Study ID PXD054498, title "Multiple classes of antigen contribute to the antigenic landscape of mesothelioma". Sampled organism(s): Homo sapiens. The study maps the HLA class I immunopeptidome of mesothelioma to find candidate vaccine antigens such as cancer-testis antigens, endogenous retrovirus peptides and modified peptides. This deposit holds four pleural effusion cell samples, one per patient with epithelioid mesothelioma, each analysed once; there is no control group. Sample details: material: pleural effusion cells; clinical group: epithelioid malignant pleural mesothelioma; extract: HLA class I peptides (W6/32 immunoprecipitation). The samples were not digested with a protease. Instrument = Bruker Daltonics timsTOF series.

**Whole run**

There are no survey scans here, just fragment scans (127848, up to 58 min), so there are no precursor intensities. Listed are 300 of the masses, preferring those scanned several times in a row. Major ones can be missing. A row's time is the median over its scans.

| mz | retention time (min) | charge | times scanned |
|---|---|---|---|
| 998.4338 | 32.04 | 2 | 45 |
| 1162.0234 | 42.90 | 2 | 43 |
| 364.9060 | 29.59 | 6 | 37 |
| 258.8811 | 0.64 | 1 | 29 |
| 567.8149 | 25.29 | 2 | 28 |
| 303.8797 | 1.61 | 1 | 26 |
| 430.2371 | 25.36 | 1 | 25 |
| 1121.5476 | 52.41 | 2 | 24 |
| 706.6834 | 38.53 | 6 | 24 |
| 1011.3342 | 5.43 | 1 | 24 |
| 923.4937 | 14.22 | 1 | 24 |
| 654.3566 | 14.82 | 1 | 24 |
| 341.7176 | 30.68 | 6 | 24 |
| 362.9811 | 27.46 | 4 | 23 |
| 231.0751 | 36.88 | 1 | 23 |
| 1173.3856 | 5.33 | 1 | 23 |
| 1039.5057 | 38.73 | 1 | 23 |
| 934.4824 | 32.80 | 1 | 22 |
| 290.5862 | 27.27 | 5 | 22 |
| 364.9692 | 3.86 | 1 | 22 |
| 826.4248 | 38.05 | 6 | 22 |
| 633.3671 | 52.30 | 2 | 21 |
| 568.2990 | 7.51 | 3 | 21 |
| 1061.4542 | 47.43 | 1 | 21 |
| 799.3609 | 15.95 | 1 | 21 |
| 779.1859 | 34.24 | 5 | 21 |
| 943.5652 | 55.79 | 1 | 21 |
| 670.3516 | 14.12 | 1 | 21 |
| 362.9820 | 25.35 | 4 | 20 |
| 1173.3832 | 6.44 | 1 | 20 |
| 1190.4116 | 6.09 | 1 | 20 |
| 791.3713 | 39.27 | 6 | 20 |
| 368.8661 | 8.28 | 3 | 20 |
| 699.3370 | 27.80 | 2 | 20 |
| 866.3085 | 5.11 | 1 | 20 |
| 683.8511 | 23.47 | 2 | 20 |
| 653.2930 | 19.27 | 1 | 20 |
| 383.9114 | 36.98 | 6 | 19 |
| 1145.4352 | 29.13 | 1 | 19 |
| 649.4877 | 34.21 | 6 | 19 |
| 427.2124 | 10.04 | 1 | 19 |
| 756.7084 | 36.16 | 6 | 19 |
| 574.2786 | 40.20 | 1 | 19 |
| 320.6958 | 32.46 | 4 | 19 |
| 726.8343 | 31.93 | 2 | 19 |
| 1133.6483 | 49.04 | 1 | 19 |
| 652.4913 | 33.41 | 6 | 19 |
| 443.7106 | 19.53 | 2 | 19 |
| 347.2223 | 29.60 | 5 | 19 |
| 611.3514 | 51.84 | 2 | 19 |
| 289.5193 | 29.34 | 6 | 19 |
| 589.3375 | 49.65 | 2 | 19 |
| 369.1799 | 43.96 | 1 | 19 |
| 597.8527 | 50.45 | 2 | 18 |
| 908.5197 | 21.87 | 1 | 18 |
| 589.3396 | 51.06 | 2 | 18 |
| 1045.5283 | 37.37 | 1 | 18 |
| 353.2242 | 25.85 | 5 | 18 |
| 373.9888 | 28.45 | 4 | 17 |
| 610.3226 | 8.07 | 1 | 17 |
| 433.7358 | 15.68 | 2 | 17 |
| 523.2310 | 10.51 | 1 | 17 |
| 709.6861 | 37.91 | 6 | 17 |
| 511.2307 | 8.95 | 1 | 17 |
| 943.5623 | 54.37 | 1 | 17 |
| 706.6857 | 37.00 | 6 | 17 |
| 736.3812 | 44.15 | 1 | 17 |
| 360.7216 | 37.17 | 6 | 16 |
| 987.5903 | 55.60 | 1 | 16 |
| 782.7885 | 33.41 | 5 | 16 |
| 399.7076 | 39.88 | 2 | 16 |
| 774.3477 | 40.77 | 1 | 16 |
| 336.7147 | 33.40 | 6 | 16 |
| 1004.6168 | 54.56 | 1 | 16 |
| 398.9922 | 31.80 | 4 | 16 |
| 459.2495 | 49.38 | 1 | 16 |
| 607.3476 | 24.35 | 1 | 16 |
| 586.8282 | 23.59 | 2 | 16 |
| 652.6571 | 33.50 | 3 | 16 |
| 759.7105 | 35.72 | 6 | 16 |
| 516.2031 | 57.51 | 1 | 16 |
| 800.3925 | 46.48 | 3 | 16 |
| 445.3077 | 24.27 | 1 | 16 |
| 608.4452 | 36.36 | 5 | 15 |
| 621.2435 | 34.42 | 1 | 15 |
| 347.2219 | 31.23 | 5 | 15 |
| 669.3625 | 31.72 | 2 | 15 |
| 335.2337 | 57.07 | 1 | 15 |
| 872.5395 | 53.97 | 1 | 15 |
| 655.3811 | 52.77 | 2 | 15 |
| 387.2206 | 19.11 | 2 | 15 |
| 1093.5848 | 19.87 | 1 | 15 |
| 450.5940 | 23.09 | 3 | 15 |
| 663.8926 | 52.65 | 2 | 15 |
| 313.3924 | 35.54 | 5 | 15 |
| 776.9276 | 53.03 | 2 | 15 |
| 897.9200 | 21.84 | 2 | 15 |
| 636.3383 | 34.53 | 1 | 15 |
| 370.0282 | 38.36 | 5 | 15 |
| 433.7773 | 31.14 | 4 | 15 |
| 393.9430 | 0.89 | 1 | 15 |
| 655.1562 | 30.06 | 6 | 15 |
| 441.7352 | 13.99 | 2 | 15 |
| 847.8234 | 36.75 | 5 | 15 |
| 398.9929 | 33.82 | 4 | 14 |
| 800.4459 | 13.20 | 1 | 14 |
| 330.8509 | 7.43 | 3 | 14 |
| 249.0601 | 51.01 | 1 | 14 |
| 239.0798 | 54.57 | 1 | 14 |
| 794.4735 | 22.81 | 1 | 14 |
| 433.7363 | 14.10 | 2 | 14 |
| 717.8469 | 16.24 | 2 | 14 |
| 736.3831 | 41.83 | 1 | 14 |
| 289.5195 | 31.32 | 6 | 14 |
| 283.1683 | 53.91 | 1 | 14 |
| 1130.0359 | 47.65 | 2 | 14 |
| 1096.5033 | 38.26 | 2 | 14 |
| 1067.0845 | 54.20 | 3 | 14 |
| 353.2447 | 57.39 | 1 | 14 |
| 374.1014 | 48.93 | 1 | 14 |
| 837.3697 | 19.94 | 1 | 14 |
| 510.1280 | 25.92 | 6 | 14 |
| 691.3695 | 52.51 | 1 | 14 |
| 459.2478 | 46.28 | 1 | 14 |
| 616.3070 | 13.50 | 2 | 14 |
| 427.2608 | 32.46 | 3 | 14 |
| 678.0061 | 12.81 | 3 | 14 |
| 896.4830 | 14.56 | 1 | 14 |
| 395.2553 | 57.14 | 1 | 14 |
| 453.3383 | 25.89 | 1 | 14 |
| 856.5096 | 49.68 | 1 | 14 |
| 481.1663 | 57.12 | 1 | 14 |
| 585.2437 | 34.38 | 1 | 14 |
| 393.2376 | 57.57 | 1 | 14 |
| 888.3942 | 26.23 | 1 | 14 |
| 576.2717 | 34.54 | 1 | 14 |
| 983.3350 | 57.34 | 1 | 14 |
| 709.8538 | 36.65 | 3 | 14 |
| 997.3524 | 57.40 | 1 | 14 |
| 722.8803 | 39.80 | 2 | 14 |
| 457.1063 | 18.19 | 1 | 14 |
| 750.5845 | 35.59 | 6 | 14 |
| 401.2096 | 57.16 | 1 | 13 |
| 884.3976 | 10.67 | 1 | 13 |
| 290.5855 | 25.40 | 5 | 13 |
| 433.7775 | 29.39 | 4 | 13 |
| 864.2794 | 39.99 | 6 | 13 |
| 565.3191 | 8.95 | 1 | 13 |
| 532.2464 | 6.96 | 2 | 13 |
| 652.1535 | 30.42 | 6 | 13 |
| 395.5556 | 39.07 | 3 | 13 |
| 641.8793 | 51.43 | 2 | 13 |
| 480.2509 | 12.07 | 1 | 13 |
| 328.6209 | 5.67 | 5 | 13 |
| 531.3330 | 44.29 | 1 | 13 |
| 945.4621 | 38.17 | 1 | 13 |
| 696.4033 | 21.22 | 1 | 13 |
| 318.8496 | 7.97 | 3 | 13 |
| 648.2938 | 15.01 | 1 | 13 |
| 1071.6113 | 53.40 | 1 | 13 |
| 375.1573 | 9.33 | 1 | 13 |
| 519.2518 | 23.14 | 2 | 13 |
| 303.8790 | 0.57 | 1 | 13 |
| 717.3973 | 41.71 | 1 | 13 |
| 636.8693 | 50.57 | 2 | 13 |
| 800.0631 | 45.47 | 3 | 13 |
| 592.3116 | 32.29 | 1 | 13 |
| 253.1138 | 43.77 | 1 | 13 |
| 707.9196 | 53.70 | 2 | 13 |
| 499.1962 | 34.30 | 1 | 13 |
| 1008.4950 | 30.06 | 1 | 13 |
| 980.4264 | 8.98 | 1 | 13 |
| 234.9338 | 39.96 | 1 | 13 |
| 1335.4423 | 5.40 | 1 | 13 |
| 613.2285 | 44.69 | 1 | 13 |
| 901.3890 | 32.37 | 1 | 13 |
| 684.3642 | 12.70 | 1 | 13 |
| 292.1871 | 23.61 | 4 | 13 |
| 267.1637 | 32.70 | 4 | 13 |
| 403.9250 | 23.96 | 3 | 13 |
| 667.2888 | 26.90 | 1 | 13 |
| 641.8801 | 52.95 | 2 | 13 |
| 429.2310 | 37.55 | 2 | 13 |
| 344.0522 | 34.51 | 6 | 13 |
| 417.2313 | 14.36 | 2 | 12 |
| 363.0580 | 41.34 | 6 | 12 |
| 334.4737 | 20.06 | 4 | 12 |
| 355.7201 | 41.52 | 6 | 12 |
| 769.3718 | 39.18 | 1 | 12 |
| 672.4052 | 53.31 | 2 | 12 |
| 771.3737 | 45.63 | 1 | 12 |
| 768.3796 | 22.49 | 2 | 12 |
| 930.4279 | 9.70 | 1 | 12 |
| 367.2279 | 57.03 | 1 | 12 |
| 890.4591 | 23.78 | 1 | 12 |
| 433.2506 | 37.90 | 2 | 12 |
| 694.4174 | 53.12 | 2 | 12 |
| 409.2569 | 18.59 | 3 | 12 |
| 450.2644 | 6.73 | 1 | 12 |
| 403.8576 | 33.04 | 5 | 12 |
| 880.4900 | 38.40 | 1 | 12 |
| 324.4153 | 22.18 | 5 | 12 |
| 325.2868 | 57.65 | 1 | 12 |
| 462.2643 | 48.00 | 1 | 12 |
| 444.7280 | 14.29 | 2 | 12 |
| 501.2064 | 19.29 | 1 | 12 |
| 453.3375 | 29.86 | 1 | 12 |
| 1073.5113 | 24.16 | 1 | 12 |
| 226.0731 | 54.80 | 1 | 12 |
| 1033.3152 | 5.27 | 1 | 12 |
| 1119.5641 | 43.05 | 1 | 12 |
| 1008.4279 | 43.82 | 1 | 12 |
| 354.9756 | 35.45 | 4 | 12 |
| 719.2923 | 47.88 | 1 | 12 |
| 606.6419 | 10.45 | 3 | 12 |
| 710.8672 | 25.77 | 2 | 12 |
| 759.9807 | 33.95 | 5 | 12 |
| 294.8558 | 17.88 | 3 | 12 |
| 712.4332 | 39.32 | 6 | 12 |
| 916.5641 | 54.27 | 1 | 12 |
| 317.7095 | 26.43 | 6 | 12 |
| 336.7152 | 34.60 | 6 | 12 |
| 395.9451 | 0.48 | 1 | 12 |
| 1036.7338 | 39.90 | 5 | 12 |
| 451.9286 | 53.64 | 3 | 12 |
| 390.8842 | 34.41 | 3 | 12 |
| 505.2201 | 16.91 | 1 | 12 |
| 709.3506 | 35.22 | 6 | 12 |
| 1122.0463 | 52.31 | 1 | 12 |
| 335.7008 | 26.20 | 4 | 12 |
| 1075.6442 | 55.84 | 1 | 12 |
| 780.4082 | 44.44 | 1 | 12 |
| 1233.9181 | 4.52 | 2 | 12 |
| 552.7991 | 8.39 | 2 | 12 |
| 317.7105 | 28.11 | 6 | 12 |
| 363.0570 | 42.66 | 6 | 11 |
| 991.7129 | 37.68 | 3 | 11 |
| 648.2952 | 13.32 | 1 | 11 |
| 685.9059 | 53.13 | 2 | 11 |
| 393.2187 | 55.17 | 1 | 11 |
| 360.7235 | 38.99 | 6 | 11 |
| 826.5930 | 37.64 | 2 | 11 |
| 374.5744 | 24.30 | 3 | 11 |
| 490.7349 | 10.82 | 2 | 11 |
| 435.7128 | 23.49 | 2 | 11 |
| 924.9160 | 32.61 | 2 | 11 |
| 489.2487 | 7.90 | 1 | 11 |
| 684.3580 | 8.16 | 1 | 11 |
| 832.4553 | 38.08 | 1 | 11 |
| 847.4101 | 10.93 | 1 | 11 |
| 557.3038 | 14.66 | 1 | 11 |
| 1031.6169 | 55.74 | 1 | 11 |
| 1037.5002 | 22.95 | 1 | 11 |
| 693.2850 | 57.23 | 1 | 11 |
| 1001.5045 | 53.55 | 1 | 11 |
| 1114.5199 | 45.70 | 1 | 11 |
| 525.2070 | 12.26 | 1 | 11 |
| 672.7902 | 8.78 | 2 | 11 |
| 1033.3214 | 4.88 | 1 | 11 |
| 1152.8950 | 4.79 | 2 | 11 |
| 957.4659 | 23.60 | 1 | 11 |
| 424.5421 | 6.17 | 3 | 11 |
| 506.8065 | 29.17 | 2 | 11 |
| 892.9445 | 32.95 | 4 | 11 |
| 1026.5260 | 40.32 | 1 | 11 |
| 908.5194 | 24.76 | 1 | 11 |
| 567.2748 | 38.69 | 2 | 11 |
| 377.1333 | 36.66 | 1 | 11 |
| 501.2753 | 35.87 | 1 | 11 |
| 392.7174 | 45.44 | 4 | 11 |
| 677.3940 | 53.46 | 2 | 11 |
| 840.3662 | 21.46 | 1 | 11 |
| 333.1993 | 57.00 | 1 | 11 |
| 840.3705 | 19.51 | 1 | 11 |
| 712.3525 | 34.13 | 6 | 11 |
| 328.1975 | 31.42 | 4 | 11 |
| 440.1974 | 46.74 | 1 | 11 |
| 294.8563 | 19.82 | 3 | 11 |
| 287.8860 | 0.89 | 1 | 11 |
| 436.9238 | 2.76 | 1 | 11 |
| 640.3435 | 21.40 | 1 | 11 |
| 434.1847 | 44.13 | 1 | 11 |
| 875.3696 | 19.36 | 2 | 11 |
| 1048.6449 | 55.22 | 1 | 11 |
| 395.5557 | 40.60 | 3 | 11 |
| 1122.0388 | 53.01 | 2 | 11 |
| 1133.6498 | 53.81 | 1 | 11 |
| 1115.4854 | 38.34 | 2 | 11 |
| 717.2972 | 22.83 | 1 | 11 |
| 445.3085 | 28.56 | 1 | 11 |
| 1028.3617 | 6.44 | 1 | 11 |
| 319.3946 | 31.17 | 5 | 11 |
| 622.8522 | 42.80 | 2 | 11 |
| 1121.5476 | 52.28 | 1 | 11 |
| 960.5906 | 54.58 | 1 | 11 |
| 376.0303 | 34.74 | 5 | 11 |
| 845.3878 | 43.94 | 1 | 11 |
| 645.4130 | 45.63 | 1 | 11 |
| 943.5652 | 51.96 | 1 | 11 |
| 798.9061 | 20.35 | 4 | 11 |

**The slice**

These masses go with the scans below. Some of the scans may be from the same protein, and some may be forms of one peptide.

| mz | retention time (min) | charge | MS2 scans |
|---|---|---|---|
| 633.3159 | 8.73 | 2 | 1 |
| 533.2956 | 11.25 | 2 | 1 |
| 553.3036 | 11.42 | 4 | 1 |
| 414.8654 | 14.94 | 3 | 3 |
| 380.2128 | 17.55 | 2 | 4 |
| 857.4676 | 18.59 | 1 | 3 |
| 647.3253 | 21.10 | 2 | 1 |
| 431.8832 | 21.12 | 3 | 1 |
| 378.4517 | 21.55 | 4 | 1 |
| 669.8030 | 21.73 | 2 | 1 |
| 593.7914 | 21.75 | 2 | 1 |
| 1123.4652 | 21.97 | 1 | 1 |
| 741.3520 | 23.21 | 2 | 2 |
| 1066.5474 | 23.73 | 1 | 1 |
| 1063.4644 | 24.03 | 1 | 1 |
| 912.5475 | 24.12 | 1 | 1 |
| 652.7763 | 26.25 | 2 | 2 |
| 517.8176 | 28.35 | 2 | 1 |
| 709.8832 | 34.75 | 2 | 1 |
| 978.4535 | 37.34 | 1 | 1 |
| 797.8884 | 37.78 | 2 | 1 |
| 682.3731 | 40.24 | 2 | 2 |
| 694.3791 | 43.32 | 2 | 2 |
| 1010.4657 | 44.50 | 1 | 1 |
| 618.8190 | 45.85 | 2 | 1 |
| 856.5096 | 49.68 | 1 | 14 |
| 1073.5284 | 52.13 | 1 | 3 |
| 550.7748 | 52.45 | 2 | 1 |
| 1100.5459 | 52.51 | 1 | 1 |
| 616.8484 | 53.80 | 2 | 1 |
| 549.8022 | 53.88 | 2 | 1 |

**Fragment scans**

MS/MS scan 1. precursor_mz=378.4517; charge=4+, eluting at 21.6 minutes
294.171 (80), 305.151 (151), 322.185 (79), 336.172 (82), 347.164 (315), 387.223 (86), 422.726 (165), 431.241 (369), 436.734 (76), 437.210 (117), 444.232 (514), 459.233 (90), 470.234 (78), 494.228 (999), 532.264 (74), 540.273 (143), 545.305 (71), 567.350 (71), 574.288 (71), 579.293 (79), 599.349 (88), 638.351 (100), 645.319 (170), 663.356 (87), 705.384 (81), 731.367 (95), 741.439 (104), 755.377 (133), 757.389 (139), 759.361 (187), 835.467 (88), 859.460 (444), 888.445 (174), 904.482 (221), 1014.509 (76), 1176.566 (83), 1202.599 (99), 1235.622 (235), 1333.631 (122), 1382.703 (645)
Peptide matches:
- KYRRWNIGDRF | high
From: PH-interacting protein (PHIP, Q8WWQ0)
What each peak is:
y2+: 322.19
y3+: 437.21
y4+: 494.23
y8++: 532.26
y10+: 1382.70
b6+: 904.48
y2-NH3+: 305.15
y9-NH3+: 1202.60
b3-NH3+: 431.24
b4-NH3++: 294.17
b6-NH3++: 444.23

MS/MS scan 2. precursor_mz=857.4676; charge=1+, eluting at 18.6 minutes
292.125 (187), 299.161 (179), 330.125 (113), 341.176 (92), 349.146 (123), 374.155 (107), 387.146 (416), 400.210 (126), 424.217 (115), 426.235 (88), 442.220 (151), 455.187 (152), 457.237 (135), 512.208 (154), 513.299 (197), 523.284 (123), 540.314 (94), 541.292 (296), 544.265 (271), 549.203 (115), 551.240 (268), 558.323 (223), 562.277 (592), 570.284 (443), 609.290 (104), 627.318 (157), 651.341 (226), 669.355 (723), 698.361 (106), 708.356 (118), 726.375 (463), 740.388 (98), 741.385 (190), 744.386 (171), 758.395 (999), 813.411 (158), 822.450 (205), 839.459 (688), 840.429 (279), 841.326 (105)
Peptide matches:
- VPVSGTQGL | high
From: Nuclear transcription factor Y subunit alpha (NFYA, P23511)
What each peak is:
y6+: 562.28
y8+: 758.40
b6+: 541.29
b7+: 669.36
b8+: 726.38
y4-H2O+: 400.21
y5-H2O+: 457.24
y6-H2O+: 544.27
y8-H2O+: 740.39
b6-H2O+: 523.28
b7-H2O+: 651.34
b8-H2O+: 708.36
a6+: 513.30
parent-H2O+: 839.46
parent-NH3+: 840.43
int. PVSG: 341.18
int. PVSGT: 442.22
int. PVSGTQ: 570.28

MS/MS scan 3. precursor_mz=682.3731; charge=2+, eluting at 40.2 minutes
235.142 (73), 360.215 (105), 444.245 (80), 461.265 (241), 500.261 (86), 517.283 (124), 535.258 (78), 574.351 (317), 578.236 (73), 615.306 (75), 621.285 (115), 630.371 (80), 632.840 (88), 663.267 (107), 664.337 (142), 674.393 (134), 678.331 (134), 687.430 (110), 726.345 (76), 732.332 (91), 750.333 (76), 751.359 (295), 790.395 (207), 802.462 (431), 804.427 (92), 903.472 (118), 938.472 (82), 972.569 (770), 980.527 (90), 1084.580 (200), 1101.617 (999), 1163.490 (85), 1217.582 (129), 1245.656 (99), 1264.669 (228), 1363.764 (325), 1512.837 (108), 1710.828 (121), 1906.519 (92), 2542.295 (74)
Peptide matches:
- VYEGLDIITNKV | high
From: tRNA dimethylallyltransferase (TRIT1, Q9H3H1)
What each peak is:
y3+: 360.22
y4+: 461.27
y5+: 574.35
y6+: 687.43
y7+: 802.46
y9+: 972.57
y10+: 1101.62
y11+: 1264.67
y11++: 632.84
b7+: 790.40
b8+: 903.47
y4-NH3+: 444.25
y10-NH3+: 1084.58
b11-NH3++: 615.31
a2+: 235.14

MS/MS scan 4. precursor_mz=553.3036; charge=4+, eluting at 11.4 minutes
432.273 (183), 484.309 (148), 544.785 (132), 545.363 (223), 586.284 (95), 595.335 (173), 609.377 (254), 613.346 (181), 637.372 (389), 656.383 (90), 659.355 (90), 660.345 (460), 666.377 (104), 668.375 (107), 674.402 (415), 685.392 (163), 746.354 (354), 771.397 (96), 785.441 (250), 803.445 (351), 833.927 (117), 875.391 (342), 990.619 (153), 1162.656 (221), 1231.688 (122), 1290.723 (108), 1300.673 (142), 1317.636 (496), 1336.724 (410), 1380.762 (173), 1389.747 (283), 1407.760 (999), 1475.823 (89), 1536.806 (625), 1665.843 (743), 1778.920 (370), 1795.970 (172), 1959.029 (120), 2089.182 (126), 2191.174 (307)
Peptide matches:
- PRKPSAPKKGDSSAEELKLAT | fairly high
From: Large ribosomal subunit protein eL13 (RPL13, P26373)
What each peak is:
y4+: 432.27
y5+: 545.36
y6+: 674.40
y7+: 803.45
b6+: 637.37
b9+: 990.62
b11+: 1162.66
b13+: 1336.72
b14+: 1407.76
b15+: 1536.81
b16+: 1665.84
b17+: 1778.92
y6-H2O+: 656.38
y7-H2O+: 785.44
b12-H2O+: 1231.69
b13-NH3++: 660.35
b14-H2O+: 1389.75
a6+: 609.38
int. ELKL: 484.31

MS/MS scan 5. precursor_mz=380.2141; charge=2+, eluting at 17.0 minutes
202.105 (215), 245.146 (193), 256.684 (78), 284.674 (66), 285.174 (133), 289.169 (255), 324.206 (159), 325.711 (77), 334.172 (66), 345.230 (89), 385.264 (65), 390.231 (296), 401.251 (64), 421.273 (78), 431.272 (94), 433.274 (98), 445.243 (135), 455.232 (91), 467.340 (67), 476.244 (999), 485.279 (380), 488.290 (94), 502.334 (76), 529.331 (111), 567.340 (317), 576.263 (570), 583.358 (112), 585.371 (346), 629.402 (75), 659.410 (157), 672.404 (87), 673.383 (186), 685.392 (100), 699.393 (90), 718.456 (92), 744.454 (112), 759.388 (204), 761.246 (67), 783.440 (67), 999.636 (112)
Peptide matches: unidentified

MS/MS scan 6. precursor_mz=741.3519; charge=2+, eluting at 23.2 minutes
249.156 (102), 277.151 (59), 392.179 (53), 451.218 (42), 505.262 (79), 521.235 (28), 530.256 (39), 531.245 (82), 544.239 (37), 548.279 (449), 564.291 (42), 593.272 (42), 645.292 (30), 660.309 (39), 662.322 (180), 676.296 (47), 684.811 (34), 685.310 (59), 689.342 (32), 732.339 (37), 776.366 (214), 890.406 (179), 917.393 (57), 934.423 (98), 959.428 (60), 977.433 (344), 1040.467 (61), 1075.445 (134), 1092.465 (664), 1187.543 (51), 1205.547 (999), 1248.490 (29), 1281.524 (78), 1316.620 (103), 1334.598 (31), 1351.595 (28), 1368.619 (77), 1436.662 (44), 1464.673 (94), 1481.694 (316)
Peptide matches:
- IYIDSNNNPERF | high
From: Clathrin heavy chain 1 (CLTC, Q00610)
What each peak is:
y4+: 548.28
y5+: 662.32
y6+: 776.37
y7+: 890.41
y8+: 977.43
y9+: 1092.47
y10+: 1205.55
y11+: 1368.62
y11++: 684.81
b2+: 277.15
b4+: 505.26
b8+: 934.42
b11+: 1316.62
y4-NH3+: 531.25
y5-NH3+: 645.29
y8-H2O+: 959.43
y9-NH3+: 1075.45
y10-H2O+: 1187.54
y11-NH3+: 1351.60
y11-NH3++: 676.30
b8-NH3+: 917.39
a2+: 249.16
parent-H2O++: 732.34
parent+: 1481.69
int. YID: 392.18

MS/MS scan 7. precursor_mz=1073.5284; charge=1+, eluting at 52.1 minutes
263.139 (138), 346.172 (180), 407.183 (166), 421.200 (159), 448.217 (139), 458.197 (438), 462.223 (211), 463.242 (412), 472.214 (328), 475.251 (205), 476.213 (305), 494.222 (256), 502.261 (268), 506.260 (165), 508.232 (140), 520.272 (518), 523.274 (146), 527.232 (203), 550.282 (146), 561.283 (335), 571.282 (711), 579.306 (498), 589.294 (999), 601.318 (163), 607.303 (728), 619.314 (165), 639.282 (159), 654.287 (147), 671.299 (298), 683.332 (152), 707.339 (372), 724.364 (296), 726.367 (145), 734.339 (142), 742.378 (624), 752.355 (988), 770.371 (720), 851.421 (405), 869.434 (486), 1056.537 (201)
Peptide matches:
- SYVGSLYVW | high
From: CAAX prenyl protease 2 (RCE1, Q9Y256)
What each peak is:
y6+: 724.36
b4+: 407.18
b5+: 494.22
b6+: 607.30
b7+: 770.37
b8+: 869.43
b5-H2O+: 476.21
b6-H2O+: 589.29
b7-H2O+: 752.36
b8-H2O+: 851.42
a6+: 579.31
a7+: 742.38
int. YV: 263.14
int. GSLY: 421.20

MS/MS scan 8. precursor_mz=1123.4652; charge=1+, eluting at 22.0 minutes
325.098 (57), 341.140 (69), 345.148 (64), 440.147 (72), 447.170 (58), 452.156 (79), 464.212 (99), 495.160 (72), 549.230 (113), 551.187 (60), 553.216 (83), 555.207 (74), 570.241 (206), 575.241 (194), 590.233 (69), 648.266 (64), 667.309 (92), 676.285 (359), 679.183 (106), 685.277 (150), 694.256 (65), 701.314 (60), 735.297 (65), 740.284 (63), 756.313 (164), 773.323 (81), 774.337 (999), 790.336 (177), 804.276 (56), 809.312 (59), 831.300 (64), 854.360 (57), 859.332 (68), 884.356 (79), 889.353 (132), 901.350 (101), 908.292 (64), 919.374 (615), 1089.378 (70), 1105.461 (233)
Peptide matches:
- AYDPQTNEW | high
From: Kelch-like protein 5 (KLHL5, Q96PQ7)
What each peak is:
y4+: 549.23
y6+: 774.34
y7+: 889.35
b4+: 447.17
b5+: 575.24
b6+: 676.29
b7+: 790.34
b8+: 919.37
y6-H2O+: 756.31
b7-NH3+: 773.32
b8-H2O+: 901.35
parent-H2O+: 1105.46
int. DPQ: 341.14
int. PQTNE: 570.24

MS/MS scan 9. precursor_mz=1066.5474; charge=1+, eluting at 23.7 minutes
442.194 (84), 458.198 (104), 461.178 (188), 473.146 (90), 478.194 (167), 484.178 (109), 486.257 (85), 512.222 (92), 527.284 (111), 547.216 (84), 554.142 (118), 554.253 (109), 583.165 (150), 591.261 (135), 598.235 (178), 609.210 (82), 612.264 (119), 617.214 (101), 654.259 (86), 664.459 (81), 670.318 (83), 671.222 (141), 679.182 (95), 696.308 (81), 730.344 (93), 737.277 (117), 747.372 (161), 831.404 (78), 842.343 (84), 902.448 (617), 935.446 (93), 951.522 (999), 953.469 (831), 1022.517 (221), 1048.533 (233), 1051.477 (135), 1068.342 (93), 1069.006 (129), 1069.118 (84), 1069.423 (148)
Peptide matches:
- DYQALRTSI | high
From: Clathrin heavy chain 1 (CLTC, Q00610)
What each peak is:
y8+: 951.52
b4+: 478.19
b5+: 591.26
b6+: 747.37
b8+: 935.45
b6-NH3+: 730.34
b7-NH3+: 831.40
parent-H2O+: 1048.53

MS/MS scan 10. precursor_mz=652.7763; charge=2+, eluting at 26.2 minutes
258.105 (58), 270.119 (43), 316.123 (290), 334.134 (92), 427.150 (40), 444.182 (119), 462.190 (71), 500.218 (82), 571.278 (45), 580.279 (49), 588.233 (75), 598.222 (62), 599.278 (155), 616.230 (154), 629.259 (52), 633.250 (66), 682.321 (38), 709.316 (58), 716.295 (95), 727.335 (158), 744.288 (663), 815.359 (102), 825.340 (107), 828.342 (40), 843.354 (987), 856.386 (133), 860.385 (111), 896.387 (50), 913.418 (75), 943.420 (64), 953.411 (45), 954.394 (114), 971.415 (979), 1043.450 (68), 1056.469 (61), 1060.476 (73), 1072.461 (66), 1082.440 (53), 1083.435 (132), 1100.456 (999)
Peptide matches:
- DEFSHQVQEW | high
From: Transcription elongation factor SPT6 (SUPT6H, Q7KZ85)
What each peak is:
y2+: 334.13
y3+: 462.19
y7+: 913.42
y8+: 1060.48
b5+: 616.23
b6+: 744.29
b7+: 843.35
b8+: 971.42
b9+: 1100.46
y2-H2O+: 316.12
y3-H2O+: 444.18
y7-NH3+: 896.39
y8-NH3+: 1043.45
b5-H2O+: 598.22
b7-H2O+: 825.34
b8-H2O+: 953.41
b8-NH3+: 954.39
b9-H2O+: 1082.44
b9-NH3+: 1083.44
a5+: 588.23
a6+: 716.30
a7+: 815.36
a8+: 943.42
a9+: 1072.46
int. QE: 258.11
int. FSHQ: 500.22

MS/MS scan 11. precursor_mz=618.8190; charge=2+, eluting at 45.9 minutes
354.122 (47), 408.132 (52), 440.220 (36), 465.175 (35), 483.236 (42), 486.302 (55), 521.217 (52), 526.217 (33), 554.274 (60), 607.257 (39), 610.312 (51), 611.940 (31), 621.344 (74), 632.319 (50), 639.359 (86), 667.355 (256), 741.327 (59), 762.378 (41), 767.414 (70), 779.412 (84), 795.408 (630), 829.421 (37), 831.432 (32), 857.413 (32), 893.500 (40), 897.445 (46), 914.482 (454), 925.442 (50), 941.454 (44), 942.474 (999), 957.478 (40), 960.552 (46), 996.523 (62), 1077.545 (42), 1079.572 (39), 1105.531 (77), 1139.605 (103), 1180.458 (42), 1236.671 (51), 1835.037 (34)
Peptide matches:
- YYRAIQFYL | high
From: Clathrin heavy chain 1 (CLTC, Q00610)
What each peak is:
b3+: 483.24
b4+: 554.27
b5+: 667.36
b6+: 795.41
b7+: 942.47
b8+: 1105.53
y7-NH3+: 893.50
b7-NH3+: 925.44
a5+: 639.36
a6+: 767.41
a7+: 914.48
a8+: 1077.55
parent-NH3++: 610.31

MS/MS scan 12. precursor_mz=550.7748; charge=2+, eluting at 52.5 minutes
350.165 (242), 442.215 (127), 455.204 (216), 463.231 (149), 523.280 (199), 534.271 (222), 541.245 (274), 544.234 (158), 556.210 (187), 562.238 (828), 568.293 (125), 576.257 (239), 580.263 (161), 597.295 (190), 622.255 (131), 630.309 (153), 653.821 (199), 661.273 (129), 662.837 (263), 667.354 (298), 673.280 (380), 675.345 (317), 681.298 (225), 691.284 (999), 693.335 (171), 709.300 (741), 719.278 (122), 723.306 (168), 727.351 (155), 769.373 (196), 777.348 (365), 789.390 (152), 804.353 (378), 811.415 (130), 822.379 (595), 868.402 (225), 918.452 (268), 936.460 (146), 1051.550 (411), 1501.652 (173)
Peptide matches:
- SYVETELIF | high
From: Clathrin heavy chain 1 (CLTC, Q00610)
What each peak is:
b3+: 350.17
b5+: 580.26
b6+: 709.30
b7+: 822.38
b5-H2O+: 562.24
b6-H2O+: 691.28
b7-H2O+: 804.35

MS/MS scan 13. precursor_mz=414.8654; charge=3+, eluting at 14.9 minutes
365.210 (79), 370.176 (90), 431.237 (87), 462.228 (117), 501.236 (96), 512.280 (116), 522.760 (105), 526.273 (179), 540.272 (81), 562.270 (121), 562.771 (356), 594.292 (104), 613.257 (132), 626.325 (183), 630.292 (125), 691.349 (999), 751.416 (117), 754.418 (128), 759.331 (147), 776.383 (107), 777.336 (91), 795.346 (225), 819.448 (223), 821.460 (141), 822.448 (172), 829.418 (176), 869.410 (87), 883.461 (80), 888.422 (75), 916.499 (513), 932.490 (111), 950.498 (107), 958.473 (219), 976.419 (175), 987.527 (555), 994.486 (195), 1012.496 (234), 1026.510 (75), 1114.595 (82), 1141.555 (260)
Peptide matches:
- TEEEKNFKAF | high
From: Large ribosomal subunit protein eL13 (RPL13, P26373)
What each peak is:
y3+: 365.21
y4+: 512.28
y5+: 626.33
y6+: 754.42
y7+: 883.46
y8+: 1012.50
y9+: 1141.56
y8-H2O+: 994.49
y9-H2O++: 562.27
y9-NH3++: 562.77

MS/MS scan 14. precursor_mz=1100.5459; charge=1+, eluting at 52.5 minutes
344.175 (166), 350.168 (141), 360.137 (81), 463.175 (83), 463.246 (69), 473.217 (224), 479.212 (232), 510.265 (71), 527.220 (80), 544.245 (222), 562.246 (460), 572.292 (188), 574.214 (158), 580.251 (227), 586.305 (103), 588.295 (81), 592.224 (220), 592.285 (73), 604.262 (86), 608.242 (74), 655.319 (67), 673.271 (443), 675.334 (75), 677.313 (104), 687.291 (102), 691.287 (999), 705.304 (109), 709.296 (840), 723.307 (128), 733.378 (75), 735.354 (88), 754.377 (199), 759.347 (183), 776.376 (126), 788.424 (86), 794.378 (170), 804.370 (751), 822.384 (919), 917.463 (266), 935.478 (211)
The same neutral mass as scan 12, in a different charge state and at about the same time. Shared peaks include that scan's b3+, b5+, b6+ and b7+.
Peptide matches:
- SYVETELIF | high
From: Clathrin heavy chain 1 (CLTC, Q00610)
What each peak is:
b3+: 350.17
b4+: 479.21
b5+: 580.25
b6+: 709.30
b7+: 822.38
b8+: 935.48
y6-H2O+: 733.38
b5-H2O+: 562.25
b6-H2O+: 691.29
b7-H2O+: 804.37
b8-H2O+: 917.46
a7+: 794.38
int. TEL: 344.18
int. ETE: 360.14
int. ETEL: 473.22

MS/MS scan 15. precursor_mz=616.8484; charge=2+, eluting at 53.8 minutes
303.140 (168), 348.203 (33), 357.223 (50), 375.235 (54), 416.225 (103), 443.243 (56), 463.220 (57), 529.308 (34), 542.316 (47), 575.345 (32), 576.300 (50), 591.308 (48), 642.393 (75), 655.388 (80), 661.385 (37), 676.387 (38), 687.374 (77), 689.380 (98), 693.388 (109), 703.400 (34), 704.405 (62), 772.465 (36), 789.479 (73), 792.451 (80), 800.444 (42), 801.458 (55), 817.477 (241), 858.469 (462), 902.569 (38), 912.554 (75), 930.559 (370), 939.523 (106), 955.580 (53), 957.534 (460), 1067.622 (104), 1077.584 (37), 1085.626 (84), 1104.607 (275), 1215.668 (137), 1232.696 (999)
Peptide matches:
- KFVTDLLLHF | high
From: PH-interacting protein (PHIP, Q8WWQ0)
What each peak is:
y2+: 303.14
y3+: 416.23
y4+: 529.31
y5+: 642.39
y7+: 858.47
y8+: 957.53
y9+: 1104.61
b3+: 375.24
b5+: 591.31
b6+: 704.41
b7+: 817.48
b8+: 930.56
b9+: 1067.62
y8-H2O+: 939.52
b3-H2O+: 357.22
b6-NH3+: 687.37
b7-NH3+: 800.44
b8-H2O+: 912.55
a7+: 789.48
a8+: 902.57
parent+: 1232.70
int. TDLL: 443.24
int. FVTD: 463.22

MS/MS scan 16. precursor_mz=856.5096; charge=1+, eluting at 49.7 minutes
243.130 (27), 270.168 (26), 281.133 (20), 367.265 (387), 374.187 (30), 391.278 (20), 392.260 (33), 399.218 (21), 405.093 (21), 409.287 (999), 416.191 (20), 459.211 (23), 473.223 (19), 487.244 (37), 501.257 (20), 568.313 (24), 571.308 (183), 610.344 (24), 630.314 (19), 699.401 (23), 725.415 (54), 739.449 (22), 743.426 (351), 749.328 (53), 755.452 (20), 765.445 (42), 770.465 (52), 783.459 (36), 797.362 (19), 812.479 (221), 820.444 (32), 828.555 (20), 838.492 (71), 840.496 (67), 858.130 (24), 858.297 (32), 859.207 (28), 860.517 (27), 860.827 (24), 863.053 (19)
Peptide matches:
- LPVVASGTL | fairly high
From: Formin-like protein 2 (FMNL2, Q96PY5)
What each peak is:
y8+: 743.43
b4+: 409.29
b8+: 725.42
b4-H2O+: 391.28
parent-H2O+: 838.49

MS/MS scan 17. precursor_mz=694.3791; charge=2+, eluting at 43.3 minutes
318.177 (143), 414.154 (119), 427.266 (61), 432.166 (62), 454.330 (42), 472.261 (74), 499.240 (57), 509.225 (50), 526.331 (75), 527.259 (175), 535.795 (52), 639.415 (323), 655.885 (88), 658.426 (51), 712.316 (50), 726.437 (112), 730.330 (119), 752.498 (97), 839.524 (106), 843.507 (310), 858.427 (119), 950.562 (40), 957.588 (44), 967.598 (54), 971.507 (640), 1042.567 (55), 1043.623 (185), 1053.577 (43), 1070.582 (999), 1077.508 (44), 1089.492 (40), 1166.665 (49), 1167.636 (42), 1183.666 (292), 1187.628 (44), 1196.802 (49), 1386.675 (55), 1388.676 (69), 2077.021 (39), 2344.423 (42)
Peptide matches:
- SEQSLGQKLVIW | high
From: DNA replication licensing factor MCM4 (MCM4, P33991)
What each peak is:
y2+: 318.18
y5+: 658.43
y7+: 843.51
y9+: 1043.62
b4+: 432.17
b7+: 730.33
b8+: 858.43
b9+: 971.51
b10+: 1070.58
b10++: 535.80
b11+: 1183.67
b4-H2O+: 414.15
b7-H2O+: 712.32
int. LGQK: 427.27
int. KLVI: 454.33

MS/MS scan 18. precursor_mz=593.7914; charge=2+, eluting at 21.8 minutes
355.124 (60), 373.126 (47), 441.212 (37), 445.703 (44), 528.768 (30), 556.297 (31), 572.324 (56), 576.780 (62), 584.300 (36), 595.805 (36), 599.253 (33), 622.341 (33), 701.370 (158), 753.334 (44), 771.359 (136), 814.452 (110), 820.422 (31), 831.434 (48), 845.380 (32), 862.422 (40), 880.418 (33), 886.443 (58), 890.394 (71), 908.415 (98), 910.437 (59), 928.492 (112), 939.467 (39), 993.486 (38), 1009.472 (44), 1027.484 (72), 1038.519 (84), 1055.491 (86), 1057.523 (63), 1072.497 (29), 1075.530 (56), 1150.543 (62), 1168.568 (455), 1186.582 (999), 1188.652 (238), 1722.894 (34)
Peptide matches:
- EENLERHFL | high
From: Guanylate-binding protein 4 (GBP4, Q96PP9)
What each peak is:
y4+: 572.32
y5+: 701.37
y6+: 814.45
y7+: 928.49
y8+: 1057.52
b3+: 373.13
b6+: 771.36
b7+: 908.42
b8+: 1055.49
b3-H2O+: 355.12
b6-H2O+: 753.33
b7-H2O+: 890.39
b7-H2O++: 445.70
a7+: 880.42
a8+: 1027.48
parent+: 1186.58

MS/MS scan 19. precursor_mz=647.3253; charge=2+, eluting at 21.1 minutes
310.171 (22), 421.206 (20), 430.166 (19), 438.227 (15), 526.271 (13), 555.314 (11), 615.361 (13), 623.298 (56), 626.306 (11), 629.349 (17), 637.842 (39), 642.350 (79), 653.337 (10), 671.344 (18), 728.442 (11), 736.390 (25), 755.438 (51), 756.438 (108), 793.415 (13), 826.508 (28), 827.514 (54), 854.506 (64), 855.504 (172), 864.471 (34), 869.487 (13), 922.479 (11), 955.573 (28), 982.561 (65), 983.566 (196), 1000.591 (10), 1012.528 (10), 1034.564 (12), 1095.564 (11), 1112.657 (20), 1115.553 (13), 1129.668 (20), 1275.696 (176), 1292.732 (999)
Peptide matches:
- NEWKLPKDTY | fairly high
From: Transcription elongation factor SPT6 (SUPT6H, Q7KZ85)
What each peak is:
y5+: 623.30
y6+: 736.39
y7+: 864.47
b3+: 430.17
b5+: 671.34
b5-H2O+: 653.34
b9-NH3+: 1095.56
Likely also present: RVIGSELVQKY [z=2] - y2+ 310.17, y3+ 438.23, b6+ 642.35, b7+ 755.44, b8+ 854.51, b9+ 982.56

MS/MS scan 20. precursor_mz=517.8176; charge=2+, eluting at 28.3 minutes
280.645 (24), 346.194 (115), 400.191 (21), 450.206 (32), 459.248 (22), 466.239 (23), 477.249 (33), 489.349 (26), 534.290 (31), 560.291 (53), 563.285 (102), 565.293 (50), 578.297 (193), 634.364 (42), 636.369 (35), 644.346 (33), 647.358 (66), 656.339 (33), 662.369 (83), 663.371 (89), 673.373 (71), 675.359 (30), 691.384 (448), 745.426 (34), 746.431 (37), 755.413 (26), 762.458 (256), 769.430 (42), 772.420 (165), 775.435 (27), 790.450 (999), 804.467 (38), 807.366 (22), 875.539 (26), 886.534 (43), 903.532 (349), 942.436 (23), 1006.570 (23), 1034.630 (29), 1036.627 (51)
Peptide matches:
- KPNHTLVLL | high
From: Guanylate-binding protein 4 (GBP4, Q96PP9) (or a close relative)
What each peak is:
b4+: 477.25
b5+: 578.30
b6+: 691.38
b6++: 346.19
b7+: 790.45
b8+: 903.53
b4-H2O+: 459.25
b5-H2O+: 560.29
b5-H2O++: 280.65
b6-H2O+: 673.37
a7+: 762.46
a8+: 875.54
parent+: 1034.63
int. PNHT: 450.21
int. NHTL: 466.24
int. PNHTL: 563.29

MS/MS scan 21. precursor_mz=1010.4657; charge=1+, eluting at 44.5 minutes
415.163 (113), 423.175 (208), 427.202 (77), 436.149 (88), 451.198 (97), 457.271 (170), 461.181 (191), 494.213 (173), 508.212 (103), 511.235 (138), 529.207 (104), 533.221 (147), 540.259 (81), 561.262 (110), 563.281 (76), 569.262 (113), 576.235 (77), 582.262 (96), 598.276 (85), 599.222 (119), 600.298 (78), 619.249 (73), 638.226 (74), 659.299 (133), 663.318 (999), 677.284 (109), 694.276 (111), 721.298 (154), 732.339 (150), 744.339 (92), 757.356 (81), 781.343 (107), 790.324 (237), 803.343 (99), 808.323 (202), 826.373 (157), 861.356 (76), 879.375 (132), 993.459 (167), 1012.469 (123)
Peptide matches:
- SPYPMTMAL | fairly high
From: Sarcoplasmic/endoplasmic reticulum calcium ATPase 2 (ATP2A2, P16615)
What each peak is:
y6+: 663.32
y7+: 826.37
b5+: 576.24
b6+: 677.28
b7+: 808.32
b8+: 879.38
b4-H2O+: 427.20
b6-H2O+: 659.30
b7-H2O+: 790.32
b8-H2O+: 861.36
parent-NH3+: 993.46
int. PMTM: 461.18
int. PYPMTM: 721.30

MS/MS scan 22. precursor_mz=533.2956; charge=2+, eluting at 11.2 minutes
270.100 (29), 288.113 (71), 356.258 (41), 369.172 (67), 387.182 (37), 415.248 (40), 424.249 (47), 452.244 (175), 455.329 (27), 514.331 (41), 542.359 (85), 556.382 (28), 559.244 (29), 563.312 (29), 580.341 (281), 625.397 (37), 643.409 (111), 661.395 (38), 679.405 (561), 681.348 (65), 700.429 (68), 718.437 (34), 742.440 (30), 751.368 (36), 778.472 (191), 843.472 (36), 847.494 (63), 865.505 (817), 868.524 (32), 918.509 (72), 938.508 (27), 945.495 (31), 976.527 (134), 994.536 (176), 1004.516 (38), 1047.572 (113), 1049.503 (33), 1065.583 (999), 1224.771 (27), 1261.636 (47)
Peptide matches:
- AESVVKKTGF | high
From: Polyphosphoinositide phosphatase (FIG4, Q92562)
What each peak is:
y4+: 452.24
y5+: 580.34
y6+: 679.41
y7+: 778.47
y8+: 865.51
y9+: 994.54
b3+: 288.11
b4+: 387.18
b7+: 742.44
b8+: 843.47
y5-NH3+: 563.31
y6-H2O+: 661.40
y8-H2O+: 847.49
y8-H2O++: 424.25
y9-H2O+: 976.53
b3-H2O+: 270.10
b4-H2O+: 369.17
parent+: 1065.58
int. VKK: 356.26
int. VVKK: 455.33

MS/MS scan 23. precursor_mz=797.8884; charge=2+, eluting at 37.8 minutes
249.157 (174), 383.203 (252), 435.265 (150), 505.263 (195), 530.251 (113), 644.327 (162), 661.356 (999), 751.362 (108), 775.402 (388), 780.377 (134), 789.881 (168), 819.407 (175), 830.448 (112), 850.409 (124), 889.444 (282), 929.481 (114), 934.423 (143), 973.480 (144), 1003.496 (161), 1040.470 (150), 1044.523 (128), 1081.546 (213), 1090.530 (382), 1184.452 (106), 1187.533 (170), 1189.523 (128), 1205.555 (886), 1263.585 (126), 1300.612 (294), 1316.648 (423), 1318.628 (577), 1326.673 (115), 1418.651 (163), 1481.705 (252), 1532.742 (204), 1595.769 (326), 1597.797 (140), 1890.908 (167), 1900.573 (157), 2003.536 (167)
Relative to scan 6, this peptide measures about 113.07 Da heavier. The peaks in common include scan 6's b4+, b8+ and b11+. Moved by the same mass: scan 6's y4+ to 661.36 (y5+ here), y5+ to 775.40 (y6+ here), y6+ to 889.44 (y7+ here), y7+ to 1003.50 (y8+ here), y8+ to 1090.53 (y9+ here).
Peptide matches:
- IYIDSNNNPERFL | high
From: Clathrin heavy chain 1 (CLTC, Q00610)
What each peak is:
y3+: 435.27
y5+: 661.36
y6+: 775.40
y7+: 889.44
y8+: 1003.50
y9+: 1090.53
y10+: 1205.56
y11+: 1318.63
y12+: 1481.71
b4+: 505.26
b8+: 934.42
b11+: 1316.65
y5-NH3+: 644.33
y10-H2O+: 1187.53
y11-H2O+: 1300.61
a2+: 249.16
int. PER: 383.20

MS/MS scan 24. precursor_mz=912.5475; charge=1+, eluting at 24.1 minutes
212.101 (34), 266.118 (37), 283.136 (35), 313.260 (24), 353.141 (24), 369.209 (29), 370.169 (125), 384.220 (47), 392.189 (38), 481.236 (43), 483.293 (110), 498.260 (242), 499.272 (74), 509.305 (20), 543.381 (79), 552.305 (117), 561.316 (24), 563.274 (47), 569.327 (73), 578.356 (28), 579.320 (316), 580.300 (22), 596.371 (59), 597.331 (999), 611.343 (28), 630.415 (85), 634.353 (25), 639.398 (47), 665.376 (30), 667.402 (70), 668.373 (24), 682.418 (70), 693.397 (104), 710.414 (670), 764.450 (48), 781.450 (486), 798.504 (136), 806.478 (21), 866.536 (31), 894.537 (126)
Peptide matches:
- NPASKVIAL | high
From: Clathrin heavy chain 1 (CLTC, Q00610) (or a close relative)
What each peak is:
y5+: 543.38
y6+: 630.42
y8+: 798.50
b2+: 212.10
b3+: 283.14
b4+: 370.17
b5+: 498.26
b6+: 597.33
b7+: 710.41
b8+: 781.45
b4-NH3+: 353.14
b5-NH3+: 481.24
b6-H2O+: 579.32
b6-NH3+: 580.30
a6+: 569.33
a7+: 682.42
parent-H2O+: 894.54
int. PASK: 384.22
int. PASKV: 483.29
int. PASKVI: 596.37
b5+ M+1: 499.27

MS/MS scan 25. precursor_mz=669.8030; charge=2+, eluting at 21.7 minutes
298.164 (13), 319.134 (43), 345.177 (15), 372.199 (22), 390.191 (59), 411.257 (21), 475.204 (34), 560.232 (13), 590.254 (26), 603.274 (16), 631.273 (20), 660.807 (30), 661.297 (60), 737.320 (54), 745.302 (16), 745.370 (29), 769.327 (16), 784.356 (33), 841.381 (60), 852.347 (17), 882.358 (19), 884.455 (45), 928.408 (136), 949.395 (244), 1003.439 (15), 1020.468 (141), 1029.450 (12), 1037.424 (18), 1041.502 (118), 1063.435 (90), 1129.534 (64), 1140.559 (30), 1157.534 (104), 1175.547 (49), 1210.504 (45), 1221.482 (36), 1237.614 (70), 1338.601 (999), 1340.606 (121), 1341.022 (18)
Peptide matches:
- KFNPDFAEAHY | high
From: Anaphase-promoting complex subunit 5 (ANAPC5, Q9UJX4)
What each peak is:
y2+: 319.13
y5+: 590.25
y6+: 737.32
y7+: 852.35
y8+: 949.40
y8++: 475.20
y9+: 1063.44
y10+: 1210.50
b9+: 1020.47
b10+: 1157.53
b3-H2O+: 372.20
b9-NH3+: 1003.44
a10+: 1129.53
parent-H2O++: 660.81
parent-NH3++: 661.30
parent+: 1338.60
int. PDFAE: 560.23
int. PDFAEA: 631.27

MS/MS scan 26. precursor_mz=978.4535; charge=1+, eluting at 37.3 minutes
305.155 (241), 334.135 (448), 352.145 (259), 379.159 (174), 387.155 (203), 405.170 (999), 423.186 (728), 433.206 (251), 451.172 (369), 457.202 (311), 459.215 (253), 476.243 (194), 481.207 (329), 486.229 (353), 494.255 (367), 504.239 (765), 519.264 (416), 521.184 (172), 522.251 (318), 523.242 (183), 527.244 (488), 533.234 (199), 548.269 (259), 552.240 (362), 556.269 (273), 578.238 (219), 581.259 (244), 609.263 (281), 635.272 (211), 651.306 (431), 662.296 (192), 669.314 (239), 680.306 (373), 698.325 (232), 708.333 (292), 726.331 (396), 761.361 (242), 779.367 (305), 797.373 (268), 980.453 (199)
Peptide matches:
- SYTAVFGAY | high
From: CAAX prenyl protease 2 (RCE1, Q9Y256)
What each peak is:
y4+: 457.20
y5+: 556.27
b3+: 352.15
b4+: 423.19
b5+: 522.25
b6+: 669.31
b7+: 726.33
b8+: 797.37
b4-H2O+: 405.17
b5-H2O+: 504.24
b6-H2O+: 651.31
b7-H2O+: 708.33
b8-H2O+: 779.37
a5+: 494.26

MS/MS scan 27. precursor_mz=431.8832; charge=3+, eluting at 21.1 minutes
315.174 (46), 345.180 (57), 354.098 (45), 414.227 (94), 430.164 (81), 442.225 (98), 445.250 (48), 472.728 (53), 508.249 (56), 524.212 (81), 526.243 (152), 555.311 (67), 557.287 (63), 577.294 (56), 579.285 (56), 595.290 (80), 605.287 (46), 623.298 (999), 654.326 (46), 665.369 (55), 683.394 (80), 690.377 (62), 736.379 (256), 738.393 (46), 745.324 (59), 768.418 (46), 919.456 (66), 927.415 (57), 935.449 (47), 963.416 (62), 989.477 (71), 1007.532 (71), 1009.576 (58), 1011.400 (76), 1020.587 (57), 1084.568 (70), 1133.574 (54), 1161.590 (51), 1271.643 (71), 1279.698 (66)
Same neutral mass as scan 19, in a different charge state and at about the same time. Shared peaks include that scan's b3+, y5+ and y6+.
Peptide matches:
- NEWKLPKDTY | fairly high
From: Transcription elongation factor SPT6 (SUPT6H, Q7KZ85)
What each peak is:
y4+: 526.24
y5+: 623.30
y6+: 736.38
b3+: 430.16
y5-H2O+: 605.29
y9-H2O+: 1161.59
b5-NH3+: 654.33
int. WK: 315.17
int. PKDT: 442.23

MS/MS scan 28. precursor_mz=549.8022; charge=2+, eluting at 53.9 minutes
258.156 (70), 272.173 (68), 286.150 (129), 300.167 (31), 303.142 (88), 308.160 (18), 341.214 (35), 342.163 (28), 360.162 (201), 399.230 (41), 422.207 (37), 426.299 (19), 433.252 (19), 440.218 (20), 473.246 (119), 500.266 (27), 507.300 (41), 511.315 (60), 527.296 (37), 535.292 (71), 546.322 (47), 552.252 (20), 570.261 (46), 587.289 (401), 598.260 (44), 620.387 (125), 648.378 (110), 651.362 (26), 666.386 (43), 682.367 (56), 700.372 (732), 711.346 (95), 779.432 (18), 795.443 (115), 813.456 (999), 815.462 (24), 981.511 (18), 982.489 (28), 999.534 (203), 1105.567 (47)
Peptide matches:
- VWIINIGHF | low
- VWLINIGHF | very low
I/L variants: identical fragment masses.
From: Sarcoplasmic/endoplasmic reticulum calcium ATPase 2 (ATP2A2, P16615) (or a close relative)
What each peak is, taking the likeliest candidate:
y2+: 303.14
y3+: 360.16
y4+: 473.25
y5+: 587.29
y6+: 700.37
y7+: 813.46
y8+: 999.53
y8++: 500.27
b2+: 286.15
b3+: 399.23
y5-NH3+: 570.26
y8-NH3+: 982.49
b7-NH3+: 779.43
a2+: 258.16
int. WI-CO: 272.17
int. WI: 300.17
int. IIN: 341.21
int. NIGH: 422.21
int. WIIN: 527.30

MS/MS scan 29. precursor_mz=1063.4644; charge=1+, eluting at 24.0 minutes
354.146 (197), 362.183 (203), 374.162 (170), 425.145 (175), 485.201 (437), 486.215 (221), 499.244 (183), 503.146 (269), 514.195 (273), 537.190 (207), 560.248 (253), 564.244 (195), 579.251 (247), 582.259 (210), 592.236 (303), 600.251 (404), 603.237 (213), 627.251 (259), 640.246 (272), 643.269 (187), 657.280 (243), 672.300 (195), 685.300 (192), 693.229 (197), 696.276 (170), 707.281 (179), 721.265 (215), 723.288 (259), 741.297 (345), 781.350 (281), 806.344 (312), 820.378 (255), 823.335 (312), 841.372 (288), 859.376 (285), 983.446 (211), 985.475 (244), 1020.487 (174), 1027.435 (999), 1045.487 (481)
Peptide matches:
- NELENGTTW | high
From: U2 small nuclear ribonucleoprotein auxiliary factor 35 kDa subunit-related protein 2 (ZRSR2, Q15696)
What each peak is:
y6+: 707.28
y7+: 820.38
b4+: 486.22
b5+: 600.25
b6+: 657.28
b8+: 859.38
y5-H2O+: 560.25
b5-H2O+: 582.26
b6-NH3+: 640.25
b7-NH3+: 741.30
b8-H2O+: 841.37
int. NGTT: 374.16

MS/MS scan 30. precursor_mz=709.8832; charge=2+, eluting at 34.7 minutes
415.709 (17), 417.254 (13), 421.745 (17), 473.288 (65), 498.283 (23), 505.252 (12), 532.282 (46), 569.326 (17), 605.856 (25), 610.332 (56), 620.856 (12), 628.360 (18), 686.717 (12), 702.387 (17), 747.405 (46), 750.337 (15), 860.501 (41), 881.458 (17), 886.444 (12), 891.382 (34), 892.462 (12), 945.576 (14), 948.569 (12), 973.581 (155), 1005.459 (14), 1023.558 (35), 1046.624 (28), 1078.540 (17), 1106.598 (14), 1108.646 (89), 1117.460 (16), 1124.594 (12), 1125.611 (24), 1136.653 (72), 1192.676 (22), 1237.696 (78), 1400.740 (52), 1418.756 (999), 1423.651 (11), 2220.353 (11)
Peptide matches:
- RFIDSKLIYTY | high
From: Unconventional myosin-Va (MYO5A, Q9Y4I1)
What each peak is:
b3+: 417.25
b4+: 532.28
b6+: 747.41
b7+: 860.50
b8+: 973.58
b9+: 1136.65
b10+: 1237.70
b7-H2O++: 421.75
b10-H2O++: 610.33
a8+: 945.58
a9+: 1108.65
parent+: 1418.76

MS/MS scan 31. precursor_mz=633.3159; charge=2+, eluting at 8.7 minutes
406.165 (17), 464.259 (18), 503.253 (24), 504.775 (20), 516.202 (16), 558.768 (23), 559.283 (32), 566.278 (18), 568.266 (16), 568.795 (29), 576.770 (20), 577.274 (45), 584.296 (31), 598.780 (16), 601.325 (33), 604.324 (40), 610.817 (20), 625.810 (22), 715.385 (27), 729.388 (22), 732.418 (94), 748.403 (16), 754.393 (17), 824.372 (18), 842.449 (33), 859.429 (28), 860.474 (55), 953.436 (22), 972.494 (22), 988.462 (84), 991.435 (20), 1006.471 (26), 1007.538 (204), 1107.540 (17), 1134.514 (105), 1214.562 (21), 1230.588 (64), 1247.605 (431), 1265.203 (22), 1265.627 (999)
Peptide matches:
- EEFQKKSEQL | high
From: Guanylate-binding protein 4 (GBP4, Q96PP9)
What each peak is:
y5+: 604.32
y6+: 732.42
y7+: 860.47
y8+: 1007.54
y9++: 568.80
b8+: 1006.47
y6-NH3+: 715.39
b4-H2O+: 516.20
b7-H2O+: 859.43
b8-H2O+: 988.46
b9-H2O++: 558.77
parent+: 1265.63

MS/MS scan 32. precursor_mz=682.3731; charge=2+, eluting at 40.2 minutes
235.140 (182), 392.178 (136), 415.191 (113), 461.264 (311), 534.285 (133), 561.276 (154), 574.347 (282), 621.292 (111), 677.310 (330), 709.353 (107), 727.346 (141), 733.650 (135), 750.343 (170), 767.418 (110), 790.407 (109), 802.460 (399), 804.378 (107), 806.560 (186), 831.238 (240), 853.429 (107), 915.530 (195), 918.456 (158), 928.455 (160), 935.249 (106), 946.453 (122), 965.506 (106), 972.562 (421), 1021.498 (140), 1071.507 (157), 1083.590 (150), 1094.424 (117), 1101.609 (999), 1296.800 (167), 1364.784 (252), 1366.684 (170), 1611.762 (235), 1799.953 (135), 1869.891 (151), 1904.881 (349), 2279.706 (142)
The same precursor as scan 3 and at about the same time. Shared peaks include scan 3's b7+, y4+, y5+, y7+, y9+ and y10+.
Peptide matches:
- VYEGLDIITNKV | high
From: tRNA dimethylallyltransferase (TRIT1, Q9H3H1)
What each peak is:
y4+: 461.26
y5+: 574.35
y7+: 802.46
y8+: 915.53
y9+: 972.56
y10+: 1101.61
b3+: 392.18
b6+: 677.31
b7+: 790.41
y10-H2O+: 1083.59
a2+: 235.14

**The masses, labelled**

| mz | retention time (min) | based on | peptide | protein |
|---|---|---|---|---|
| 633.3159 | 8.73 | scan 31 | EEFQKKSEQL | GBP4 |
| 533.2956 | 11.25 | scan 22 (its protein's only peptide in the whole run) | AESVVKKTGF | FIG4 (rests on one peptide) |
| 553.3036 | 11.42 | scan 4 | PRKPSAPKKGDSSAEELKLAT | RPL13 |
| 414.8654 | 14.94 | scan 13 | TEEEKNFKAF | RPL13 |
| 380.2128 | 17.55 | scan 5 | unlabelled | - |
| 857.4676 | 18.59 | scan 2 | VPVSGTQGL | NFYA |
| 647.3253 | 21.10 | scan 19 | NEWKLPKDTY | SUPT6H |
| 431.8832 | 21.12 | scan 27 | NEWKLPKDTY | SUPT6H |
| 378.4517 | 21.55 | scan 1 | KYRRWNIGDRF | PHIP |
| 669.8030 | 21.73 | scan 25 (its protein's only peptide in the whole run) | KFNPDFAEAHY | ANAPC5 (rests on one peptide) |
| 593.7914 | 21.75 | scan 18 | EENLERHFL | GBP4 |
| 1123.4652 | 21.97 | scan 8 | AYDPQTNEW | KLHL5 |
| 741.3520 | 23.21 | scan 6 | IYIDSNNNPERF | CLTC |
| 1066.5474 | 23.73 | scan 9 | DYQALRTSI | CLTC |
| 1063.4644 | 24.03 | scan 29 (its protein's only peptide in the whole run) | NELENGTTW | ZRSR2 (rests on one peptide) |
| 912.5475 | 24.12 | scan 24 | NPASKVIAL | CLTC (or a close relative) |
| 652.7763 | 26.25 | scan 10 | DEFSHQVQEW | SUPT6H |
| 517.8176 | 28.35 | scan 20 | KPNHTLVLL | GBP4 (or a close relative) |
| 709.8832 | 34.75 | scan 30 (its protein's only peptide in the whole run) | RFIDSKLIYTY | MYO5A (rests on one peptide) |
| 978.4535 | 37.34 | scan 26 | SYTAVFGAY | RCE1 |
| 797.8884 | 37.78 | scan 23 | IYIDSNNNPERFL | CLTC |
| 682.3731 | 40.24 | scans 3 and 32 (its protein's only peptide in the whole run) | VYEGLDIITNKV | TRIT1 (rests on one peptide) |
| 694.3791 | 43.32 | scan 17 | SEQSLGQKLVIW | MCM4 |
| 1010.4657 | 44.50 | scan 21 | SPYPMTMAL | ATP2A2 |
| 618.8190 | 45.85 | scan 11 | YYRAIQFYL | CLTC |
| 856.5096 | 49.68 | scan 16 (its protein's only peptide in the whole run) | LPVVASGTL | FMNL2 (rests on one peptide) |
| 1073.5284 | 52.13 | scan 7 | SYVGSLYVW | RCE1 |
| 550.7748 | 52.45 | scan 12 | SYVETELIF | CLTC |
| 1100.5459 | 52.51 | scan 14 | SYVETELIF | CLTC |
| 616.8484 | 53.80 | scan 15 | KFVTDLLLHF | PHIP |
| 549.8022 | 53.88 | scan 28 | VWIINIGHF (I or L uncertain) | ATP2A2 (or a close relative) |

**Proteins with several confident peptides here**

- Scans 1 and 15: 2 peptides of PH-interacting protein (PHIP, Q8WWQ0). These scans cover residues 1062-1072 and 1250-1259 of its 1821 residues.
- Scans 4 and 13: 2 peptides of Large ribosomal subunit protein eL13 (RPL13, P26373). These scans cover residues 128-148 and 170-179 of its 211 residues.
- Scans 6, 9, 11, 12, 14, 23 and 24: 6 peptides of Clathrin heavy chain 1 (CLTC, Q00610). These scans cover residues 74-82, 882-894, 1167-1175, 1404-1412 and 1476-1484 of its 1675 residues. 1 of the peptides could also come from a close relative.
- Scans 7 and 26: 2 peptides of CAAX prenyl protease 2 (RCE1, Q9Y256). These scans cover residues 48-56 and 235-243 of its 329 residues.
- Scans 10, 19 and 27: 2 peptides of Transcription elongation factor SPT6 (SUPT6H, Q7KZ85). These scans cover residues 696-705 and 1291-1300 of its 1726 residues.
- Scans 18, 20 and 31: 3 peptides of Guanylate-binding protein 4 (GBP4, Q96PP9). These scans cover residues 103-111, 269-277 and 577-586 of its 640 residues. 1 of the peptides could also come from a close relative.
- Scans 21 and 28: 2 peptides of Sarcoplasmic/endoplasmic reticulum calcium ATPase 2 (ATP2A2, P16615). These scans cover residues 271-279 and 892-900 of its 1042 residues. 1 of the peptides could also come from a close relative.